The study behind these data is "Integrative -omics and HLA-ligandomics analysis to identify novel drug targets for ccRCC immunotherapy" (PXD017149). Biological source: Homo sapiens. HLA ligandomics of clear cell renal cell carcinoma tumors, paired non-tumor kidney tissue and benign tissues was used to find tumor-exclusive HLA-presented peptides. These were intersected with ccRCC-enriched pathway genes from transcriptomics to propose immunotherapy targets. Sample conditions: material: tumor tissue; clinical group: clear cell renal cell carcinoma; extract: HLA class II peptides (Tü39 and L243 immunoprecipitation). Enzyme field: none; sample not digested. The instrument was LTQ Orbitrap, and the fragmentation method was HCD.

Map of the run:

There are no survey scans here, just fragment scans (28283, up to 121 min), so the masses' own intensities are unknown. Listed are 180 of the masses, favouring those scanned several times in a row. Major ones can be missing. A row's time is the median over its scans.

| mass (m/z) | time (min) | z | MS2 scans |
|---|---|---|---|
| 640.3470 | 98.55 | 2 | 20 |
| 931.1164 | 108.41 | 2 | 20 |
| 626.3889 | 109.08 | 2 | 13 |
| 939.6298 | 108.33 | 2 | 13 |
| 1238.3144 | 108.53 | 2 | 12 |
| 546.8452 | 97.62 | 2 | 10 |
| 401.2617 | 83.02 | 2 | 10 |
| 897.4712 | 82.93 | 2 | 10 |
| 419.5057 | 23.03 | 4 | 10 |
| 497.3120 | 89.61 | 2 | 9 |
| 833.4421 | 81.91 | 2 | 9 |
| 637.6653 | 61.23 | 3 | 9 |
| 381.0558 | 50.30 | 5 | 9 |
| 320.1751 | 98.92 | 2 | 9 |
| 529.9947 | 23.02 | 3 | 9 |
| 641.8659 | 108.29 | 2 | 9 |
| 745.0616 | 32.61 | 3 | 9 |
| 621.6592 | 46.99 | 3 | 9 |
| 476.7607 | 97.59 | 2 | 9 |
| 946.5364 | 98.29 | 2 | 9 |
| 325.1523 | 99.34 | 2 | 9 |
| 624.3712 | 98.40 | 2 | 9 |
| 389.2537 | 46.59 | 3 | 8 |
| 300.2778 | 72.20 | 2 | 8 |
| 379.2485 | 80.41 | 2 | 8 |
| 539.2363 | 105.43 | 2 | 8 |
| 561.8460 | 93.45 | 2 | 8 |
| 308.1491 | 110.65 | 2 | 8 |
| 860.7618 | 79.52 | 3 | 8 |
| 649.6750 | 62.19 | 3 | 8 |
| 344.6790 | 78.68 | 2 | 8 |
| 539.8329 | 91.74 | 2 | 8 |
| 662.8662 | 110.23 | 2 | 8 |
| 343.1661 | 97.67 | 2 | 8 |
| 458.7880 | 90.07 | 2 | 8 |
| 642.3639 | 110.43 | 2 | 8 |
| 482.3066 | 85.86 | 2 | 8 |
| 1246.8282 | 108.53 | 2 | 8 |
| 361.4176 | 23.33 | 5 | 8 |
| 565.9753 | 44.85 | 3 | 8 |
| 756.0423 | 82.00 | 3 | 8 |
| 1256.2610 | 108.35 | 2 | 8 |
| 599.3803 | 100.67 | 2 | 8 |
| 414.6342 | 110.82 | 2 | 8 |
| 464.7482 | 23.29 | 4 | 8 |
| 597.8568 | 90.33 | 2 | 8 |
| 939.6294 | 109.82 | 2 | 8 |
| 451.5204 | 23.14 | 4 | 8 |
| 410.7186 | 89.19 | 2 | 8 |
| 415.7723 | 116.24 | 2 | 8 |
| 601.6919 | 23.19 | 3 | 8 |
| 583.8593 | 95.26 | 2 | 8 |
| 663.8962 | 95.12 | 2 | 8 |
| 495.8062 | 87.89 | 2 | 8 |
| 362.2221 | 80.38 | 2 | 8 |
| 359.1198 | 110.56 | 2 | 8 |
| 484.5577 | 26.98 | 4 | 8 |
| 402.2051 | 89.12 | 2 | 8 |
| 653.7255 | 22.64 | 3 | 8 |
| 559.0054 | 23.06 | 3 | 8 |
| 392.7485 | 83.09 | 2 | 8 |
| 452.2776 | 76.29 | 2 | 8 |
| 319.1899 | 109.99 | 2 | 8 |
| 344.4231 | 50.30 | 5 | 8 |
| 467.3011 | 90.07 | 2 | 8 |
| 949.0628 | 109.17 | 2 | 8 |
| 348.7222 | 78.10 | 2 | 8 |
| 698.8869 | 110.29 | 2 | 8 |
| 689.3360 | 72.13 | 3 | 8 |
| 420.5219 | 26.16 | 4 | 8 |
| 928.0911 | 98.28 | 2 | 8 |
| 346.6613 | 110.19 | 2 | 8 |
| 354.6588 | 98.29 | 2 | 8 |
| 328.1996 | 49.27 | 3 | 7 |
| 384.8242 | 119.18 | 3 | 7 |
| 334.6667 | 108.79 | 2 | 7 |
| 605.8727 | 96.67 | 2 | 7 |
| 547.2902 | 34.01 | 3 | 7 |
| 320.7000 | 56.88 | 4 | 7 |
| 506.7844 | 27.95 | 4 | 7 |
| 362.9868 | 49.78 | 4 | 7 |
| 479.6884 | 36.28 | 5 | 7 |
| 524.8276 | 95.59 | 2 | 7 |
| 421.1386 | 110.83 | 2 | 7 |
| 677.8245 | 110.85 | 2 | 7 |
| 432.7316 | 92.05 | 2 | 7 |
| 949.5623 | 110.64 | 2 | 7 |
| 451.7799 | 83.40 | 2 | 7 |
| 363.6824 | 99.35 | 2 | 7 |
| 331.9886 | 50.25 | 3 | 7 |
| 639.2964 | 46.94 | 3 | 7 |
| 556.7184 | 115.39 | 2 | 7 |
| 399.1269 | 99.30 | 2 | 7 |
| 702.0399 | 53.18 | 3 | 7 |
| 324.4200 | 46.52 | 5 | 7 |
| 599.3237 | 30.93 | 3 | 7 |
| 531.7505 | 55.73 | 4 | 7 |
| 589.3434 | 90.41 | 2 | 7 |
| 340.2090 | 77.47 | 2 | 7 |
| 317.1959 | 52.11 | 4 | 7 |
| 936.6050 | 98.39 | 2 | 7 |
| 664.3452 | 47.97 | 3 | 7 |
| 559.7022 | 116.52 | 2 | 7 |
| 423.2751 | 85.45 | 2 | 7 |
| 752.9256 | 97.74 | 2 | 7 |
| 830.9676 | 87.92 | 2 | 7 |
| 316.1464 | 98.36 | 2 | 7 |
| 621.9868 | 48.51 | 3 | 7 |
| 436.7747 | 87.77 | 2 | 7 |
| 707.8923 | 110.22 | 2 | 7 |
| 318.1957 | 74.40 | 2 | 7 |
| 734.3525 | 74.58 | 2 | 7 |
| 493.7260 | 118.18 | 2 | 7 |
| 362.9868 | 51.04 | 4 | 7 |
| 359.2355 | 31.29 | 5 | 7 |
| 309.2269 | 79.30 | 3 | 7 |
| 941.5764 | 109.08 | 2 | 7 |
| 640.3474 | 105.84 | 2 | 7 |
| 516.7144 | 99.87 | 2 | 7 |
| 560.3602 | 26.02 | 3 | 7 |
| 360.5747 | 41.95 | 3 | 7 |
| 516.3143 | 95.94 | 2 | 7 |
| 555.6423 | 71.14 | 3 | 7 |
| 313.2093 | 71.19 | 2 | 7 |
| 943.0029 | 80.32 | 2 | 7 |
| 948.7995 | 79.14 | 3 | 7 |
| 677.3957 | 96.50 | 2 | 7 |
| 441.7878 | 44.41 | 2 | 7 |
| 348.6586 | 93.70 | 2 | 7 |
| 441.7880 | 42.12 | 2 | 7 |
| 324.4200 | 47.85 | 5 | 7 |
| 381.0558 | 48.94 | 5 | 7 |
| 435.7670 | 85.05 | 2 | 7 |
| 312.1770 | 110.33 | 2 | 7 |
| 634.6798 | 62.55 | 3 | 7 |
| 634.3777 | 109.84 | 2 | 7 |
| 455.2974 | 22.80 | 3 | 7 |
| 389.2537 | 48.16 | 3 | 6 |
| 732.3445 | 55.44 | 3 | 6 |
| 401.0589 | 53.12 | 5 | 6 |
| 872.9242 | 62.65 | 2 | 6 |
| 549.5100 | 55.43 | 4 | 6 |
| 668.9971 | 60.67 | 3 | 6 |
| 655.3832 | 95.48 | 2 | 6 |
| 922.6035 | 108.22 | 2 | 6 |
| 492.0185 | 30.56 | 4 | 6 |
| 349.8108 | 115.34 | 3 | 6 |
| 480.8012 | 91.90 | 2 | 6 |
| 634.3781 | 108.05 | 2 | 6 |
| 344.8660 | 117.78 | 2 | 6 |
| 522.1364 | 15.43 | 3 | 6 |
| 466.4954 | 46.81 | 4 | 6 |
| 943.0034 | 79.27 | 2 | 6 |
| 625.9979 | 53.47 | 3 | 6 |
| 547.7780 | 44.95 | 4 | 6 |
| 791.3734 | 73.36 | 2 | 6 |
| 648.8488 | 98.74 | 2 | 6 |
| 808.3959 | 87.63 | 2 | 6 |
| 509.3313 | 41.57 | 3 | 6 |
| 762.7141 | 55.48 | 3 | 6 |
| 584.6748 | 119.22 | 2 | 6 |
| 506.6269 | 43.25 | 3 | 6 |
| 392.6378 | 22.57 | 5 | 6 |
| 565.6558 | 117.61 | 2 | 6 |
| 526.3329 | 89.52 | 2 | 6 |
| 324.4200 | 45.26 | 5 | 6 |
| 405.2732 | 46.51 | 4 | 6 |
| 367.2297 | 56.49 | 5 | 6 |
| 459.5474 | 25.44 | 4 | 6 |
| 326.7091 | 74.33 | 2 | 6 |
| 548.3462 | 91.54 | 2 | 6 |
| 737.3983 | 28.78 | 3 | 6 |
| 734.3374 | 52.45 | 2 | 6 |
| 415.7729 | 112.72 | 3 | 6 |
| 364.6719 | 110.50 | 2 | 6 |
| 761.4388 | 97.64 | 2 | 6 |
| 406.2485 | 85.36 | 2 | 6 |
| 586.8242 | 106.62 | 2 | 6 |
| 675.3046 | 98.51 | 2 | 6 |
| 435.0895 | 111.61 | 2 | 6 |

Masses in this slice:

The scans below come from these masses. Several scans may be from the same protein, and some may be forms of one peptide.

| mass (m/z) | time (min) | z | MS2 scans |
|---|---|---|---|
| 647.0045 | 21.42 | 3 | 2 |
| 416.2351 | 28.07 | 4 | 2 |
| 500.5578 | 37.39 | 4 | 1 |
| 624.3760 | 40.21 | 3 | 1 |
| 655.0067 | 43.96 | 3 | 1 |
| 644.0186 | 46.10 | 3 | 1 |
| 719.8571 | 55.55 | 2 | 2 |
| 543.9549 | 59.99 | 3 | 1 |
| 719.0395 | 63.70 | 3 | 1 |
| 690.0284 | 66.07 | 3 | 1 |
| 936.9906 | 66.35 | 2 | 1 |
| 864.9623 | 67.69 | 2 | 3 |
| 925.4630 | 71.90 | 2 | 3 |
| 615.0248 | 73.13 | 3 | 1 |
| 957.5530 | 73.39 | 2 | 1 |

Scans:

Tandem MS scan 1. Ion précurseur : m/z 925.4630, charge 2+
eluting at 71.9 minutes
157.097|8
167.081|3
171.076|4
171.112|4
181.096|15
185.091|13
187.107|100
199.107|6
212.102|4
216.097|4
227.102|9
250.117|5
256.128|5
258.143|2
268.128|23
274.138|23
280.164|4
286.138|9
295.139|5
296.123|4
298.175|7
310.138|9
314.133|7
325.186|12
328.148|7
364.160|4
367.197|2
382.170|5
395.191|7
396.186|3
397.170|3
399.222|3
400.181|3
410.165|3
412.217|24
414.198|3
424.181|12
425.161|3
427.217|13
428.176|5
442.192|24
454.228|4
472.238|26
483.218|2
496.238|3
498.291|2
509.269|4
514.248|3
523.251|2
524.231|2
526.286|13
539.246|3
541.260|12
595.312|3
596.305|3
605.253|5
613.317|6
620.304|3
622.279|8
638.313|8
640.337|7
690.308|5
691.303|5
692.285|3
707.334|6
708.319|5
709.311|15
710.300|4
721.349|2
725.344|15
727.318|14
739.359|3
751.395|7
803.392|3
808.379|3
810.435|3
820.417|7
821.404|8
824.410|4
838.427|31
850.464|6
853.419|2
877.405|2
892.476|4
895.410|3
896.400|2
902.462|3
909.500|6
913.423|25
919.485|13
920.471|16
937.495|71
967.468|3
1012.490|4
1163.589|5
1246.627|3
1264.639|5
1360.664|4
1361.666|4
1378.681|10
Ions assigned: 157.10 a2, 167.08 b2-H2O, 171.11 int PT-CO, 181.10 int PT-H2O, 185.09 b2, 187.11 y2, 199.11 int PT, 212.10 int NP, 216.10 int TN, 227.10 int PE, 256.13 y3-H2O, 268.13 int PTS-H2O, 274.14 y3, 280.16 b3-H2O, 286.14 int PTS, 296.12 int PSE-H2O, 298.18 b3, 310.14 int PET-H2O, 314.13 int PSE, 325.19 int PIN, 328.15 int PET, 395.19 b4-NH3, 400.18 int NPTS, 412.22 b4, 414.20 int TNPT, 427.22 int PSEI, 428.18 int NPSE, 442.19 int PETN, 454.23 y5-H2O, 472.24 y5, 509.27 b5, 526.29 int PSEIV, 539.25 int PETNP, 596.31 b6, 638.31 int PINPSE, 707.33 b7-H2O, 708.32 b7-NH3, 725.34 b7, 810.44 a8, 820.42 b8-H2O, 821.40 b8-NH3, 838.43 b8, 895.41 y9-H2O, 896.40 y9-NH3, 909.50 a9, 913.42 y9, 919.49 b9-H2O, 920.47 b9-NH3, 937.50 b9, 1012.49 y10, 1163.59 b11, 1246.63 b12-H2O, 1264.64 b12, 1360.66 b13-H2O, 1361.67 b13-H2O isotope, 1378.68 b13
Suggested sequence: SPINPSEIVPETNPTSPA
Certainty: high, 99%

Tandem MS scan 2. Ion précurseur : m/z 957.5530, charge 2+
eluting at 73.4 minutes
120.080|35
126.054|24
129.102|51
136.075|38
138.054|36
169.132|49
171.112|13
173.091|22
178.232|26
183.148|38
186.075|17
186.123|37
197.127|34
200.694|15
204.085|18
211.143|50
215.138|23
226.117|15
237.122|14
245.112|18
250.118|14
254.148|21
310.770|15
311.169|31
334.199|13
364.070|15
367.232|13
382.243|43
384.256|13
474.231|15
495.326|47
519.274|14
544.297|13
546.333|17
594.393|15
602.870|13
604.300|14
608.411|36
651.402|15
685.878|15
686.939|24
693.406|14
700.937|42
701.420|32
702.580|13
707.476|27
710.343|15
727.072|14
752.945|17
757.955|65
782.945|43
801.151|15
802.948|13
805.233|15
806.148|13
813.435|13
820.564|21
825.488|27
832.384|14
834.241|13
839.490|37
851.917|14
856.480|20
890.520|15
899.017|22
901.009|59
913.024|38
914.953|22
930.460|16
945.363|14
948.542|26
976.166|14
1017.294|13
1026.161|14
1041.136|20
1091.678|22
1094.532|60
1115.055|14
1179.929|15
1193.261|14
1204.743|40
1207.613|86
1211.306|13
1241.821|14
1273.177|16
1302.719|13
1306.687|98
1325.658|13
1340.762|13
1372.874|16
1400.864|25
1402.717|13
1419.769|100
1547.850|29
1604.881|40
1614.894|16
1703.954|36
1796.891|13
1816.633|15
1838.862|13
Ions assigned: 120.08 imm(F), 136.08 imm(Y), 169.13 int PV-CO, 183.15 a2, 186.12 int GK, 197.13 int PV, 211.14 b2, 237.12 y2, 254.15 int PVG, 311.17 int NPV, 367.23 b4, 382.24 int PVGK, 474.23 int PVNY, 495.33 b5, 594.39 int PVGKLV, 602.87 b11 2+, 608.41 b6, 651.40 b12 2+, 700.94 b13 2+, 707.48 b7, 710.34 y6, 757.96 b14 2+, 802.95 y14 2+, 820.56 b8, 839.49 b15 2+, 901.01 y16 2+, 913.02 b16 2+, 948.54 precursor-H2O 2+, 1094.53 y9, 1204.74 b11, 1207.61 y10, 1306.69 y11, 1372.87 a13, 1400.86 b13, 1419.77 y12, 1547.85 y13, 1604.88 y14, 1703.95 y15
Suggested sequence: IPVGKLVLNRNPVNYFA
Certainty: high, 99%

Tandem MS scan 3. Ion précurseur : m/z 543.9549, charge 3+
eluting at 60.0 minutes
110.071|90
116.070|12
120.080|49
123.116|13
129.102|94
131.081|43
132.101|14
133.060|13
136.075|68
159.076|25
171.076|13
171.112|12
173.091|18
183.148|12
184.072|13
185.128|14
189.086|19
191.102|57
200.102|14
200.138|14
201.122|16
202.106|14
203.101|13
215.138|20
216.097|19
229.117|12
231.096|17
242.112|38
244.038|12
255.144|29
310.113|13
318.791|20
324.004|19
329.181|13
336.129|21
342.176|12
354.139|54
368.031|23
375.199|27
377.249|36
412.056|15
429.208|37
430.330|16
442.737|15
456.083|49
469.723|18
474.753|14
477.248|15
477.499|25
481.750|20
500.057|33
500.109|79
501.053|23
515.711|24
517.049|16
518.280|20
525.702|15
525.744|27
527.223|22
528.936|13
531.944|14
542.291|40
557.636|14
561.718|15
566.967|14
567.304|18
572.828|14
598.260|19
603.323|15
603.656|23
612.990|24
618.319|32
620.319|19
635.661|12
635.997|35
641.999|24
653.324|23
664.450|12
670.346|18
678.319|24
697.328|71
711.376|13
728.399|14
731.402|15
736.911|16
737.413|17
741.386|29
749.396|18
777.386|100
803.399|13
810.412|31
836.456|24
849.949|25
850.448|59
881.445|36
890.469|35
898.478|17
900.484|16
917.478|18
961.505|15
Ions assigned: 110.07 imm(H), 120.08 imm(F), 173.09 y2-H2O, 189.09 a2, 191.10 y2, 336.13 b3-H2O, 354.14 b3, 598.26 b5, 620.32 b11 2+, 697.33 b6, 711.38 b13-H2O 2+, 749.40 y7, 810.41 b7, 881.45 b8
Suggested sequence: DTHPFVIAKTELSTA
Certainty: high, 99%
Looks chimeric with: YGTREAVIAQISSHV [z=3] - 255.14 y2, 342.18 y3, 429.21 y4, 542.29 y5, 670.35 y6, 678.32 b6, 741.39 y7, 777.39 b7, 890.47 b8, 961.51 b9

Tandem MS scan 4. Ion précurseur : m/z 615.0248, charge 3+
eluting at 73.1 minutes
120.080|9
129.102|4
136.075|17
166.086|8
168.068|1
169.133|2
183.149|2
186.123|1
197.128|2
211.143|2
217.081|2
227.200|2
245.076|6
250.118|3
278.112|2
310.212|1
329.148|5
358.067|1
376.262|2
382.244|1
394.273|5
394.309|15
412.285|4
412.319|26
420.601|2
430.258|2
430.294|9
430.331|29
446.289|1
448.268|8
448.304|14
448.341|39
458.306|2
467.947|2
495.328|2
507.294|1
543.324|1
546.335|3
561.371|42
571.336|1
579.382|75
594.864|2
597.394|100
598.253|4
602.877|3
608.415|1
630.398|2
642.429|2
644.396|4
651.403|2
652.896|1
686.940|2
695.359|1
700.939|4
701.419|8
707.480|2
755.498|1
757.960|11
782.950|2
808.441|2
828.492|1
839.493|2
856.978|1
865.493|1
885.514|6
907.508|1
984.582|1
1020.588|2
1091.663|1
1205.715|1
Relative to scan 2, this peptide measures about 71.04 Da lighter. Shared peaks include scan 2's b5, b6, b7, b11 2+, b12 2+, b13 2+, b14 2+ and b15 2+. Moved by the same mass, divided by the ion's charge: scan 2's y2 to 166.09 (y1 here), y16 2+ to 865.49 (y15 2+ here).
Ions assigned: 120.08 imm(F), 136.08 imm(Y), 166.09 y1, 183.15 a2, 211.14 b2, 310.21 b3, 329.15 y2, 495.33 b5, 602.88 b11 2+, 608.42 b6, 651.40 b12 2+, 700.94 b13 2+, 707.48 b7, 757.96 b14 2+, 808.44 y14-NH3 2+, 839.49 b15 2+, 856.98 y15-NH3 2+, 865.49 y15 2+
Suggested sequence: IPVGKLVLNRNPVNYF
Certainty: fairly high, 90%

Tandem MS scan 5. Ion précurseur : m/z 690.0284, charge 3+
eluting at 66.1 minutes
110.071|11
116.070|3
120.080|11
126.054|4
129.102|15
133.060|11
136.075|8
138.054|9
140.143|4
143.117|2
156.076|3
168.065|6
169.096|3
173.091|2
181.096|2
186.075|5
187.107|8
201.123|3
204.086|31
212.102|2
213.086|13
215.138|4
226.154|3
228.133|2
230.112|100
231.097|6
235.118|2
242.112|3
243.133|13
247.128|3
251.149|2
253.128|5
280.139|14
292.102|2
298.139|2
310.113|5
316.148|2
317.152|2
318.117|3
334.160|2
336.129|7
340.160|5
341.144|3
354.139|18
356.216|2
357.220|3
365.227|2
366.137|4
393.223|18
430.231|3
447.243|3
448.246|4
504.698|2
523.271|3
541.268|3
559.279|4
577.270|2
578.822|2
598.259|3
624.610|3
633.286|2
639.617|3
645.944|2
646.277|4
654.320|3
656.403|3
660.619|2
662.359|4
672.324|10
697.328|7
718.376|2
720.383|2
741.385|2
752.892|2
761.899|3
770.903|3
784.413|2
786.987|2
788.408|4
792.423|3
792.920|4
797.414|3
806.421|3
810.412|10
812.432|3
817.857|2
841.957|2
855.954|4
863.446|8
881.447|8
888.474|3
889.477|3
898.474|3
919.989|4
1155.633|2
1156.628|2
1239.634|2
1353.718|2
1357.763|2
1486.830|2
Relative to scan 3, this peptide measures about 438.22 Da heavier. The peaks in common include that scan's b3, b5, b6, b7 and b8.
Ions assigned: 110.07 imm(H), 120.08 imm(F), 133.06 y1, 173.09 int TA, 201.12 int LS, 212.10 y2-H2O, 213.09 y2-NH3, 215.14 int EL-CO, 228.13 int VQ, 230.11 y2, 231.10 int TE, 235.12 int HP, 243.13 int EL, 336.13 b3-H2O, 340.16 b6-H2O 2+, 341.14 y3-NH3, 354.14 b3, 430.23 int AKTE, 598.26 b5, 697.33 b6, 720.38 b13 2+, 761.90 b14-H2O 2+, 770.90 b14 2+, 797.41 b15-H2O 2+, 806.42 b15 2+, 810.41 b7, 855.95 b16 2+, 863.45 b8-H2O, 881.45 b8, 919.99 b17 2+, 1239.63 b11, 1353.72 y13-H2O
Suggested sequence: DTHPFVIAKTELSTAVQPN
Certainty: high, 99%

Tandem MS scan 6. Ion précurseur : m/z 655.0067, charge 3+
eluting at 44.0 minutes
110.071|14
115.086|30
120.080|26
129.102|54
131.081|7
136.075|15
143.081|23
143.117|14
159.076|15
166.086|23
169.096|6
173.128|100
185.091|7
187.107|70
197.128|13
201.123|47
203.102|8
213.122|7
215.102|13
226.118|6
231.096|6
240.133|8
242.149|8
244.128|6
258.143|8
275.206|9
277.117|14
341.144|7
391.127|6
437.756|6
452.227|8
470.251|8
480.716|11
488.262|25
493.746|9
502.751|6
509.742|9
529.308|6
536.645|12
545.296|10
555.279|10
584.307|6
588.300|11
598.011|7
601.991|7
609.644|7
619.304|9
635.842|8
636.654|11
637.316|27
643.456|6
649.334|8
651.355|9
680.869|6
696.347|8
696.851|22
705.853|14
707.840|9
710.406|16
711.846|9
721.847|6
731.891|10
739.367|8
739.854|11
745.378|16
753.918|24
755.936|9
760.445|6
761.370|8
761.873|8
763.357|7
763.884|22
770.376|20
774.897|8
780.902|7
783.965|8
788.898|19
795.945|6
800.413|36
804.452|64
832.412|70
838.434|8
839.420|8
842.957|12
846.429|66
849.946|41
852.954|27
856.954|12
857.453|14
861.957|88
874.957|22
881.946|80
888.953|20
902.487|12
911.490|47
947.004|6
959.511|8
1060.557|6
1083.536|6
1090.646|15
Ions assigned: 110.07 imm(H), 136.08 imm(Y), 169.10 y2-H2O, 173.13 a2, 187.11 y2, 201.12 b2, 452.23 b7 2+, 493.75 b8-H2O 2+, 502.75 b8 2+, 529.31 y5, 555.28 y14 3+, 588.30 y15 3+, 649.33 precursor-NH3 3+, 745.38 y7, 763.88 y13 2+, 800.41 y14-CH4SO 2+, 832.41 y14 2+, 839.42 b14 2+, 846.43 y8, 849.95 y15-CH4SO 2+, 881.95 y15 2+, 888.95 b15 2+, 959.51 y9, 1060.56 y10
Suggested sequence: SIVHRYM(+15.99)TITSERSVPA
Certainty: high, 99%

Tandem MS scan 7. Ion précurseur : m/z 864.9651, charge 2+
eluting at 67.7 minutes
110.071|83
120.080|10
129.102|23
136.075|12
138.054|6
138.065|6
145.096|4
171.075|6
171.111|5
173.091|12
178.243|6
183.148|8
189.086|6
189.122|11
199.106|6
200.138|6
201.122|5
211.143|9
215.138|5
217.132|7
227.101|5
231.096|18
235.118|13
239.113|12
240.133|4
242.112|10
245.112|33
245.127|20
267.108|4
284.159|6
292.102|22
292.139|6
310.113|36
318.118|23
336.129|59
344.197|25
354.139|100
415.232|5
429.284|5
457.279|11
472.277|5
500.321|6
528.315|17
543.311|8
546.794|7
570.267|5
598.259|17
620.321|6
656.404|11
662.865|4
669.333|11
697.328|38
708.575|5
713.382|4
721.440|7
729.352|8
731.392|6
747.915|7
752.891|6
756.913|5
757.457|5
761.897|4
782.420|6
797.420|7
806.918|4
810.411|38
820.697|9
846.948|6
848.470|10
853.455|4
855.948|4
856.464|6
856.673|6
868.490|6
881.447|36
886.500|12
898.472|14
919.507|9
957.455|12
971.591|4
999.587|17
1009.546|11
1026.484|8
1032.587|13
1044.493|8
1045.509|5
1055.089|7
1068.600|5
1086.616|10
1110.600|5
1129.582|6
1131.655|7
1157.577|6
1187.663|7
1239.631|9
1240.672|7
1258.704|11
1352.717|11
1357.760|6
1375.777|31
Compared with scan 3, the neutral mass is about 99.07 Da heavier. Shared peaks include that scan's b3, b5, b6, b7, b8 and b11 2+. Shifted by that mass: scan 3's y7 to 848.47 (y8 here).
Ions assigned: 110.07 imm(H), 120.08 imm(F), 145.10 int TA-CO, 171.11 y2-H2O, 173.09 int TA, 189.09 a2, 189.12 y2, 200.14 int AK, 201.12 int LS, 217.13 int PF-CO, 231.10 int TE, 235.12 int HP, 239.11 int TH, 245.13 int PF, 336.13 b3-H2O, 344.20 int PFV, 354.14 b3, 457.28 int PFVI, 472.28 y5-H2O, 528.32 int PFVIA, 546.79 b10-H2O 2+, 570.27 a5, 598.26 b5, 620.32 b11 2+, 669.33 a6, 697.33 b6, 747.92 y14-H2O 2+, 761.90 b14-H2O 2+, 782.42 a7, 797.42 b15-H2O 2+, 810.41 b7, 848.47 y8, 853.46 a8, 855.95 precursor-H2O 2+, 881.45 b8, 919.51 y9, 1009.55 b9, 1032.59 y10, 1131.66 y11, 1239.63 b11, 1352.72 b12, 1357.76 y13-H2O, 1375.78 y13
Suggested sequence: DTHPFVIAKTELSTAV
Certainty: high, 99%

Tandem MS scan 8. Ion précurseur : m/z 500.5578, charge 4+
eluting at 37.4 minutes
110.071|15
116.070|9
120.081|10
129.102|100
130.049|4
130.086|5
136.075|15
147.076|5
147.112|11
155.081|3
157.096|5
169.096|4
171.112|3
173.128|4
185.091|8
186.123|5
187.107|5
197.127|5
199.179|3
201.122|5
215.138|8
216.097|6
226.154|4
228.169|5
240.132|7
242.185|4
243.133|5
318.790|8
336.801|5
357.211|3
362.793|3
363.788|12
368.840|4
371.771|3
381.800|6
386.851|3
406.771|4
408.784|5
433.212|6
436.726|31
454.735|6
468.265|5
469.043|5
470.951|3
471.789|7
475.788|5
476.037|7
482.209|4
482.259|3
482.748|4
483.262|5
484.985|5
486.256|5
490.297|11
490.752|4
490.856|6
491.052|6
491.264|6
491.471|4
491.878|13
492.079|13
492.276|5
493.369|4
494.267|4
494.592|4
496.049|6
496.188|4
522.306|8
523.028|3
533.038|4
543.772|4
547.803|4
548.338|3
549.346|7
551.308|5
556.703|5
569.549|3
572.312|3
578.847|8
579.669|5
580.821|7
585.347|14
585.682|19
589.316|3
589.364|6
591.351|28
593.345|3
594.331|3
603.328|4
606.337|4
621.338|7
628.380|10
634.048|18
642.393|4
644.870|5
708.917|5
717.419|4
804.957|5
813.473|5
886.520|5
Ions assigned: 129.10 y1-H2O, 130.09 y1-NH3, 147.11 y1, 197.13 y5 3+, 228.17 b2, 357.21 b3, 470.95 b11 3+, 475.79 y15 4+, 476.04 y15 4+ isotope, 490.30 y4, 496.05 precursor-H2O 4+, 548.34 y13 3+, 572.31 y9-NH3 2+, 580.82 y9 2+, 589.36 y5, 591.35 y14 3+, 634.05 y15 3+, 644.87 y10 2+, 708.92 y11 2+, 717.42 y6, 886.52 y14 2+
Suggested sequence: VKELIKKWEKQVSQKK
Certainty: high, 99%

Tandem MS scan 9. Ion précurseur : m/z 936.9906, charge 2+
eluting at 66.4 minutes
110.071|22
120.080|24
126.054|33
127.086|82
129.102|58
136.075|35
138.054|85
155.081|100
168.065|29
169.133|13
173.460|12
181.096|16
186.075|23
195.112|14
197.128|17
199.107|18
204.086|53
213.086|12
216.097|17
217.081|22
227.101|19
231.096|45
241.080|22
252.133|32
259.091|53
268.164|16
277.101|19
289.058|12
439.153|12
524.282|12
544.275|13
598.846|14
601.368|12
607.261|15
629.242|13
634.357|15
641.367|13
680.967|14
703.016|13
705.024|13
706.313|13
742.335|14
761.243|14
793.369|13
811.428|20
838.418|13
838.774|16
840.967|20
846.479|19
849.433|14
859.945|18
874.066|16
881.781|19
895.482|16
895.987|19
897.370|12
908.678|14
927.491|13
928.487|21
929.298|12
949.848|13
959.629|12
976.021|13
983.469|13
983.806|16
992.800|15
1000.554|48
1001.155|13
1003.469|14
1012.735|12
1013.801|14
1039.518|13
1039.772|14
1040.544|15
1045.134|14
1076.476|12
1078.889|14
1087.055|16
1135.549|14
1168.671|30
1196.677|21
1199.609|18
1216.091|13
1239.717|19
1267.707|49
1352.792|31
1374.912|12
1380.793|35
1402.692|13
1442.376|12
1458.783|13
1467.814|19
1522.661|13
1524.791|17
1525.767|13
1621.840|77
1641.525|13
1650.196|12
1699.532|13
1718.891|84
Ions assigned: 127.09 a2, 155.08 b2, 252.13 b3, 259.09 y2-H2O, 268.16 int PVA, 277.10 y2, 598.85 b12 2+, 634.36 b13 2+, 811.43 y15 2+, 859.95 y16 2+, 928.49 precursor-NH3 2+, 1000.55 b10, 1196.68 b12, 1239.72 a13, 1267.71 b13, 1352.79 a14, 1380.79 b14, 1467.81 b15, 1524.79 y14, 1621.84 y15, 1718.89 y16
Suggested sequence: GPPPPLRVGEPVALSEEE
Certainty: high, 99%

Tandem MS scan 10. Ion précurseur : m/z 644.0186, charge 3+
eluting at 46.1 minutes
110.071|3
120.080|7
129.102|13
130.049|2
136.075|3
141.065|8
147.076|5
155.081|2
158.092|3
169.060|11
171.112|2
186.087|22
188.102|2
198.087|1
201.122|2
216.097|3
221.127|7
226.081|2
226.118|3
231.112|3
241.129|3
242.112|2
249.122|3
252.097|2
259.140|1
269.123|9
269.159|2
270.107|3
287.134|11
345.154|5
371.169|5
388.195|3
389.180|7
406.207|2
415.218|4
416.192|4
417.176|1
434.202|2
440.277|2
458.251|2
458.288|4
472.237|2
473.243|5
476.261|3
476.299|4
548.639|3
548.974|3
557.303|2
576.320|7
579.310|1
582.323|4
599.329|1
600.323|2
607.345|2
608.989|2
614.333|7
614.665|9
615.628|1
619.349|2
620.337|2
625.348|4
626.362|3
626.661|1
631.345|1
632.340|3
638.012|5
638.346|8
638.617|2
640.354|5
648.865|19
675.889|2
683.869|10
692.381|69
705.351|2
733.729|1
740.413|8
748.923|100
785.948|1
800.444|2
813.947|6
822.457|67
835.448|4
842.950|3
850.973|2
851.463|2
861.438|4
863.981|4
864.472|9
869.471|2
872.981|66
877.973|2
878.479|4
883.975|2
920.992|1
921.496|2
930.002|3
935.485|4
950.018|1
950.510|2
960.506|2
Ions assigned: 120.08 imm(F), 130.05 y1-NH3, 147.08 y1, 158.09 a2, 169.06 b2-NH3, 186.09 b2, 188.10 int NT-CO, 198.09 int NT-H2O, 201.12 int IS, 216.10 int NT, 221.13 int TF-CO, 226.12 int PQ, 231.11 int TF-H2O, 249.12 int TF, 259.14 a3, 269.12 b3-H2O, 270.11 b3-NH3, 287.13 b3, 406.21 a4, 416.19 b4-H2O, 417.18 b4-NH3, 434.20 b4, 548.64 y13 3+, 548.97 y13 3+ isotope, 582.32 y14 3+, 620.34 y15 3+, 638.01 precursor-H2O 3+, 638.35 precursor-NH3 3+, 640.35 y10-NH3 2+, 648.87 y10 2+, 683.87 y11-NH3 2+, 692.38 y11 2+, 740.41 y12-NH3 2+, 748.92 y12 2+, 813.95 y13-NH3 2+, 822.46 y13 2+, 842.95 b14 2+, 863.98 y14-H2O 2+, 864.47 y14-NH3 2+, 872.98 y14 2+, 883.98 b15-NH3 2+, 920.99 y15-H2O 2+, 921.50 y15-NH3 2+, 930.00 y15 2+
Suggested sequence: ANTFISPQQRWRAKVQ
Certainty: high, 99%

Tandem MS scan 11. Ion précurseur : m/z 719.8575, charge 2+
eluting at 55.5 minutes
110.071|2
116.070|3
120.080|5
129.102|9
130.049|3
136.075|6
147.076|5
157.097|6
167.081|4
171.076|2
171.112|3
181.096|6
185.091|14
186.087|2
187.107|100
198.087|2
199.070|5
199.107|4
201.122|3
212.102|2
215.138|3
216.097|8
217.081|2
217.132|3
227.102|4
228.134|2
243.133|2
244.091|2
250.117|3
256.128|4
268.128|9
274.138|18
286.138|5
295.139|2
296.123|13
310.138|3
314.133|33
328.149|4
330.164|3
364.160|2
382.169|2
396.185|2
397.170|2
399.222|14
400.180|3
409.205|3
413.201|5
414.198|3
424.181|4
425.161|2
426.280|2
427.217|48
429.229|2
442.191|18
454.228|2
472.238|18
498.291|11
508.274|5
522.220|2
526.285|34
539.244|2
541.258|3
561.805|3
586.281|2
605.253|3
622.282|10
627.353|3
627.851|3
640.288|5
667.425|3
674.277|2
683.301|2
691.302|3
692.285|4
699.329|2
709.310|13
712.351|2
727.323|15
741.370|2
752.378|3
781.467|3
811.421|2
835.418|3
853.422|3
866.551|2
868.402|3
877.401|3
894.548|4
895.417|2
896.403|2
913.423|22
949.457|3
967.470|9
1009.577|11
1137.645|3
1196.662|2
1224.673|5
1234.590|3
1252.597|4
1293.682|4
Compared with scan 1, this peptide measures about 411.21 Da lighter. Recurring here: that scan's y2, y3, y5 and y9. Moved by the same mass: scan 1's b6 to 185.09 (b2 here), b7 to 314.13 (b3 here), b8 to 427.22 (b4 here), b9 to 526.29 (b5 here), b11 to 752.38 (b7 here).
Ions assigned: 157.10 a2, 167.08 b2-H2O, 171.11 int PT-CO, 181.10 int PT-H2O, 185.09 b2, 187.11 y2, 198.09 int TN-H2O, 199.07 int SE-H2O, 199.11 int PT, 212.10 int NP, 215.14 int EI-CO, 216.10 int TN, 217.08 int SE, 227.10 int PE, 243.13 int EI, 256.13 y3-H2O, 274.14 y3, 286.14 a3, 296.12 b3-H2O, 310.14 int PET-H2O, 314.13 b3, 328.15 int PET, 330.16 int SEI, 399.22 a4, 400.18 int NPTS, 409.21 b4-H2O, 414.20 int TNPT, 427.22 b4, 429.23 int SEIV, 442.19 int PETN, 454.23 y5-H2O, 472.24 y5, 498.29 a5, 508.27 b5-H2O, 526.29 b5, 539.24 int PETNP, 586.28 y6, 640.29 int PETNPT, 752.38 b7, 835.42 b8-H2O, 853.42 b8, 895.42 y9-H2O, 896.40 y9-NH3, 913.42 y9, 949.46 b9-H2O, 967.47 b9, 1234.59 b12-H2O, 1252.60 b12
Suggested sequence: PSEIVPETNPTSPA
Certainty: high, 99%

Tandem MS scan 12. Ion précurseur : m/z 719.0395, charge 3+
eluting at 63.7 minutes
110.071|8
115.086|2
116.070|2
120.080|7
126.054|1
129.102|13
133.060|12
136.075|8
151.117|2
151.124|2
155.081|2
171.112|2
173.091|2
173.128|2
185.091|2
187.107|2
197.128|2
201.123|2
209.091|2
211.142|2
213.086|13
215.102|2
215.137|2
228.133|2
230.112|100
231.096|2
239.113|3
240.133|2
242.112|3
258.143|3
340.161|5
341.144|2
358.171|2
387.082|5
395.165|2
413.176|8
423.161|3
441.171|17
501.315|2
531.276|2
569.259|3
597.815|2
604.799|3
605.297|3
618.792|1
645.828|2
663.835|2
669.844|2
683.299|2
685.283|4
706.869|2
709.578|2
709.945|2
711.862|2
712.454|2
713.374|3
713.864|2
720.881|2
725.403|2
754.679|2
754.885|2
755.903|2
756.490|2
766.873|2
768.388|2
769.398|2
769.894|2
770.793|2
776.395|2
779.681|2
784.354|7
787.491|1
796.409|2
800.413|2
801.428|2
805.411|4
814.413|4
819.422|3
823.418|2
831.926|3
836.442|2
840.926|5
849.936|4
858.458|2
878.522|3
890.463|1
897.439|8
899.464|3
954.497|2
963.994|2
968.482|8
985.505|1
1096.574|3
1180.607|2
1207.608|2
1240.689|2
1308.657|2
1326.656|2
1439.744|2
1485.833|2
Against scan 5, the neutral mass is about 87.03 Da heavier. Shared peaks include scan 5's y1 and y2. Shifted by that mass: scan 5's b3 to 441.17 (b4 here), b5 to 685.28 (b6 here), b6 to 784.35 (b7 here), b7 to 897.44 (b8 here), b8 to 968.48 (b9 here).
Ions assigned: 110.07 imm(H), 120.08 imm(F), 133.06 y1, 155.08 int TA-H2O, 171.11 int AV, 173.09 int TA, 173.13 int LS-CO, 201.12 int LS, 213.09 y2-NH3, 228.13 int VQ, 230.11 y2, 231.10 int TE, 239.11 int TH, 340.16 y3-H2O, 341.14 y3-NH3, 358.17 y3, 413.18 a4, 423.16 b4-H2O, 441.17 b4, 663.84 b12 2+, 685.28 b6, 711.86 b13-NH3 2+, 754.89 b14-H2O 2+, 784.35 b7, 805.41 b15-H2O 2+, 814.41 b15 2+, 840.93 b16-H2O 2+, 849.94 b16 2+, 890.46 b17-H2O 2+, 897.44 b8, 899.46 b17 2+, 954.50 b18-H2O 2+, 968.48 b9, 1096.57 b10, 1180.61 b11-NH3, 1308.66 b12-H2O, 1326.66 b12, 1439.74 b13
Suggested sequence: SDTHPFVIAKTELSTAVQPN
Certainty: high, 99%

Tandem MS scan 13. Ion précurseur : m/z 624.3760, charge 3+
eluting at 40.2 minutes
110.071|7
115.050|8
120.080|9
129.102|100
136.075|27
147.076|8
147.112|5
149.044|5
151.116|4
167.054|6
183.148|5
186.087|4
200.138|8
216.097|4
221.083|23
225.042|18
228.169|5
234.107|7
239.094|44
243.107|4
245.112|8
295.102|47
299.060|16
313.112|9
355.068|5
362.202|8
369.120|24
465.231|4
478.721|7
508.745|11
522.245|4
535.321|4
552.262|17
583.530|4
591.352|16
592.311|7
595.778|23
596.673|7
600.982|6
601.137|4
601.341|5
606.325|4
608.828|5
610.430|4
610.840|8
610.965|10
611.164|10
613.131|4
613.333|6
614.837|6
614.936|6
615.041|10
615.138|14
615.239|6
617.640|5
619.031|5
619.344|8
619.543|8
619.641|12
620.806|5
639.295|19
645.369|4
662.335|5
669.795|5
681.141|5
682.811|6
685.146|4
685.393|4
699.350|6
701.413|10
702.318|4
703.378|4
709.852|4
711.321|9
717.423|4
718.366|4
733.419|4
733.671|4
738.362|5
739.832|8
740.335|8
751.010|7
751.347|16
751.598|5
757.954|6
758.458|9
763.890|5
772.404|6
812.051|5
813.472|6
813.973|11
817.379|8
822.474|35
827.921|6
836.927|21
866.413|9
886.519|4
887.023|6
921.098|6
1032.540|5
Against scan 8, this peptide measures about 128.10 Da lighter. Shared peaks include that scan's b2 and y1. Moved by the same mass, divided by the ion's charge: scan 8's y4 to 362.20 (y3 here), y14 2+ to 822.47 (y13 2+ here), y15 3+ to 591.35 (y14 3+ here).
Ions assigned: 129.10 y1-H2O, 147.11 y1, 228.17 b2, 362.20 y3, 591.35 y14 3+, 701.41 y11 2+, 717.42 y6, 757.95 y12 2+, 758.46 y12 2+ isotope, 813.47 y13-H2O 2+, 813.97 y13-H2O 2+ isotope, 822.47 y13 2+, 886.52 y14 2+, 887.02 y14 2+ isotope, 1032.54 y8
Suggested sequence: VKELIKKWEKQVSQK
Certainty: fairly high, 90%

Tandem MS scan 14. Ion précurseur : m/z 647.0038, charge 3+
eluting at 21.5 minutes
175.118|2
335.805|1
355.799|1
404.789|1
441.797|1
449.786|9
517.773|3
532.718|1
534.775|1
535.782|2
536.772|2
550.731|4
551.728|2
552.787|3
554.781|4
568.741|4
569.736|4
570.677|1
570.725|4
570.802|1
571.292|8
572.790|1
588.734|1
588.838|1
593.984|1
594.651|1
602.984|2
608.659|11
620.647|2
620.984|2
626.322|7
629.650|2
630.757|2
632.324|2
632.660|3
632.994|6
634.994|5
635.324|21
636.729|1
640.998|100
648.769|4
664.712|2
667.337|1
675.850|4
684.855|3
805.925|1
Ions assigned: 175.12 y1, 571.29 y5, 608.66 y16 3+, 641.00 precursor-H2O 3+, 675.85 b12-H2O 2+, 684.86 b12 2+, 805.93 y14 2+
Suggested sequence: DGRRTLRVQGNDHSATR
Certainty: low, 60%

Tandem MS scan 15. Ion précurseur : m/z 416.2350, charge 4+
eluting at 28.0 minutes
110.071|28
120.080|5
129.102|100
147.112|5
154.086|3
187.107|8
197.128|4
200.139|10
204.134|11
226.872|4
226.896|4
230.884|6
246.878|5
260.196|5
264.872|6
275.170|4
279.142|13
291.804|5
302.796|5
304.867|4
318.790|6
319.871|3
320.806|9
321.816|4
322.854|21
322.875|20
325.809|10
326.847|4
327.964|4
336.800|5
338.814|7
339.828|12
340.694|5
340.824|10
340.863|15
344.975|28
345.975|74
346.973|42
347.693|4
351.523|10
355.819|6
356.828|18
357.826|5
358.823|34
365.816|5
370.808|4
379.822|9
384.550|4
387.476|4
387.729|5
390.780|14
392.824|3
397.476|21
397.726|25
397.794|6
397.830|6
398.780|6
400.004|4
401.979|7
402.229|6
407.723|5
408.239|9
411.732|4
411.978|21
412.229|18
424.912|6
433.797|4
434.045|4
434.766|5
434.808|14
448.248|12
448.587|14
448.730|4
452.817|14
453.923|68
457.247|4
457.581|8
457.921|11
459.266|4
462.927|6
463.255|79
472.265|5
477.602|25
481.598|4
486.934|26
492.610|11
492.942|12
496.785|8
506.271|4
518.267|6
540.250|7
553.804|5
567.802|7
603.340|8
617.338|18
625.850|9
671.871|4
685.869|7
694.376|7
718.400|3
Ions assigned: 110.07 imm(H), 187.11 y2-NH3, 204.13 y2, 275.17 y3, 279.14 b4 2+, 351.52 b8 3+, 384.55 b9 3+, 387.48 y13 4+, 387.73 y13 4+ isotope, 411.73 precursor-H2O 4+, 411.98 precursor-NH3 4+, 412.23 y4, 448.73 b7 2+, 463.26 b11 3+, 486.93 b12 3+, 496.79 y9 2+, 518.27 b8-NH3 2+, 540.25 b4-NH3, 567.80 b9-NH3 2+, 617.34 b10-NH3 2+, 625.85 b10 2+, 685.87 b11-NH3 2+, 694.38 b11 2+, 718.40 int PERVVH
Suggested sequence: DRERIPERVVHAKG
Certainty: high, 99%

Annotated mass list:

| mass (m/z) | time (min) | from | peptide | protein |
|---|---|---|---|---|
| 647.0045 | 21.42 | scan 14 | DGRRTLRVQGNDHSATR (uncertain) | ITIH4, if the peptide is right |
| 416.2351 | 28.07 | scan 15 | DRERIPERVVHAKG | CAT |
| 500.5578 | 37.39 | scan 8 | VKELIKKWEKQVSQKK | CXCL9 |
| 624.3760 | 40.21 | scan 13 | VKELIKKWEKQVSQK | CXCL9 |
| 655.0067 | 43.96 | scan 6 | SIVHRYM(+15.99)TITSERSVPA | EFEMP2 |
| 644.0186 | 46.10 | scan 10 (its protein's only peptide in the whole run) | ANTFISPQQRWRAKVQ | MGP (rests on one peptide) |
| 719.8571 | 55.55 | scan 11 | PSEIVPETNPTSPA | LRP2 |
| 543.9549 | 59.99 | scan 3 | DTHPFVIAKTELSTA | VCAN |
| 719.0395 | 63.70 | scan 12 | SDTHPFVIAKTELSTAVQPN | VCAN |
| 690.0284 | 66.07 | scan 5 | DTHPFVIAKTELSTAVQPN | VCAN |
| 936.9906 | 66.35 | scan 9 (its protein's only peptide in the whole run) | GPPPPLRVGEPVALSEEE | SF3B2 (rests on one peptide) |
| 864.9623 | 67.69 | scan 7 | DTHPFVIAKTELSTAV | VCAN |
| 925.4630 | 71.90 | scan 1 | SPINPSEIVPETNPTSPA | LRP2 |
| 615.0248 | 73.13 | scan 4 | IPVGKLVLNRNPVNYF | CAT |
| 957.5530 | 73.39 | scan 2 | IPVGKLVLNRNPVNYFA | CAT |

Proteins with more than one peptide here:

- Scans 1 and 11: 2 peptides of Low-density lipoprotein receptor-related protein 2 (LRP2, P98164). These scans cover residues 4554-4571 of its 4655 residues.
- Scans 2, 4 and 15: 3 peptides of Catalase (CAT, P04040). These scans cover residues 65-78 and 311-327 of its 527 residues.
- Scans 3, 5, 7 and 12: 4 peptides of Versican core protein (VCAN, P13611). These scans cover residues 1449-1468 of its 3396 residues.
- Scans 8 and 13: 2 peptides of C-X-C motif chemokine 9 (CXCL9, Q07325). These scans cover residues 82-97 of its 125 residues.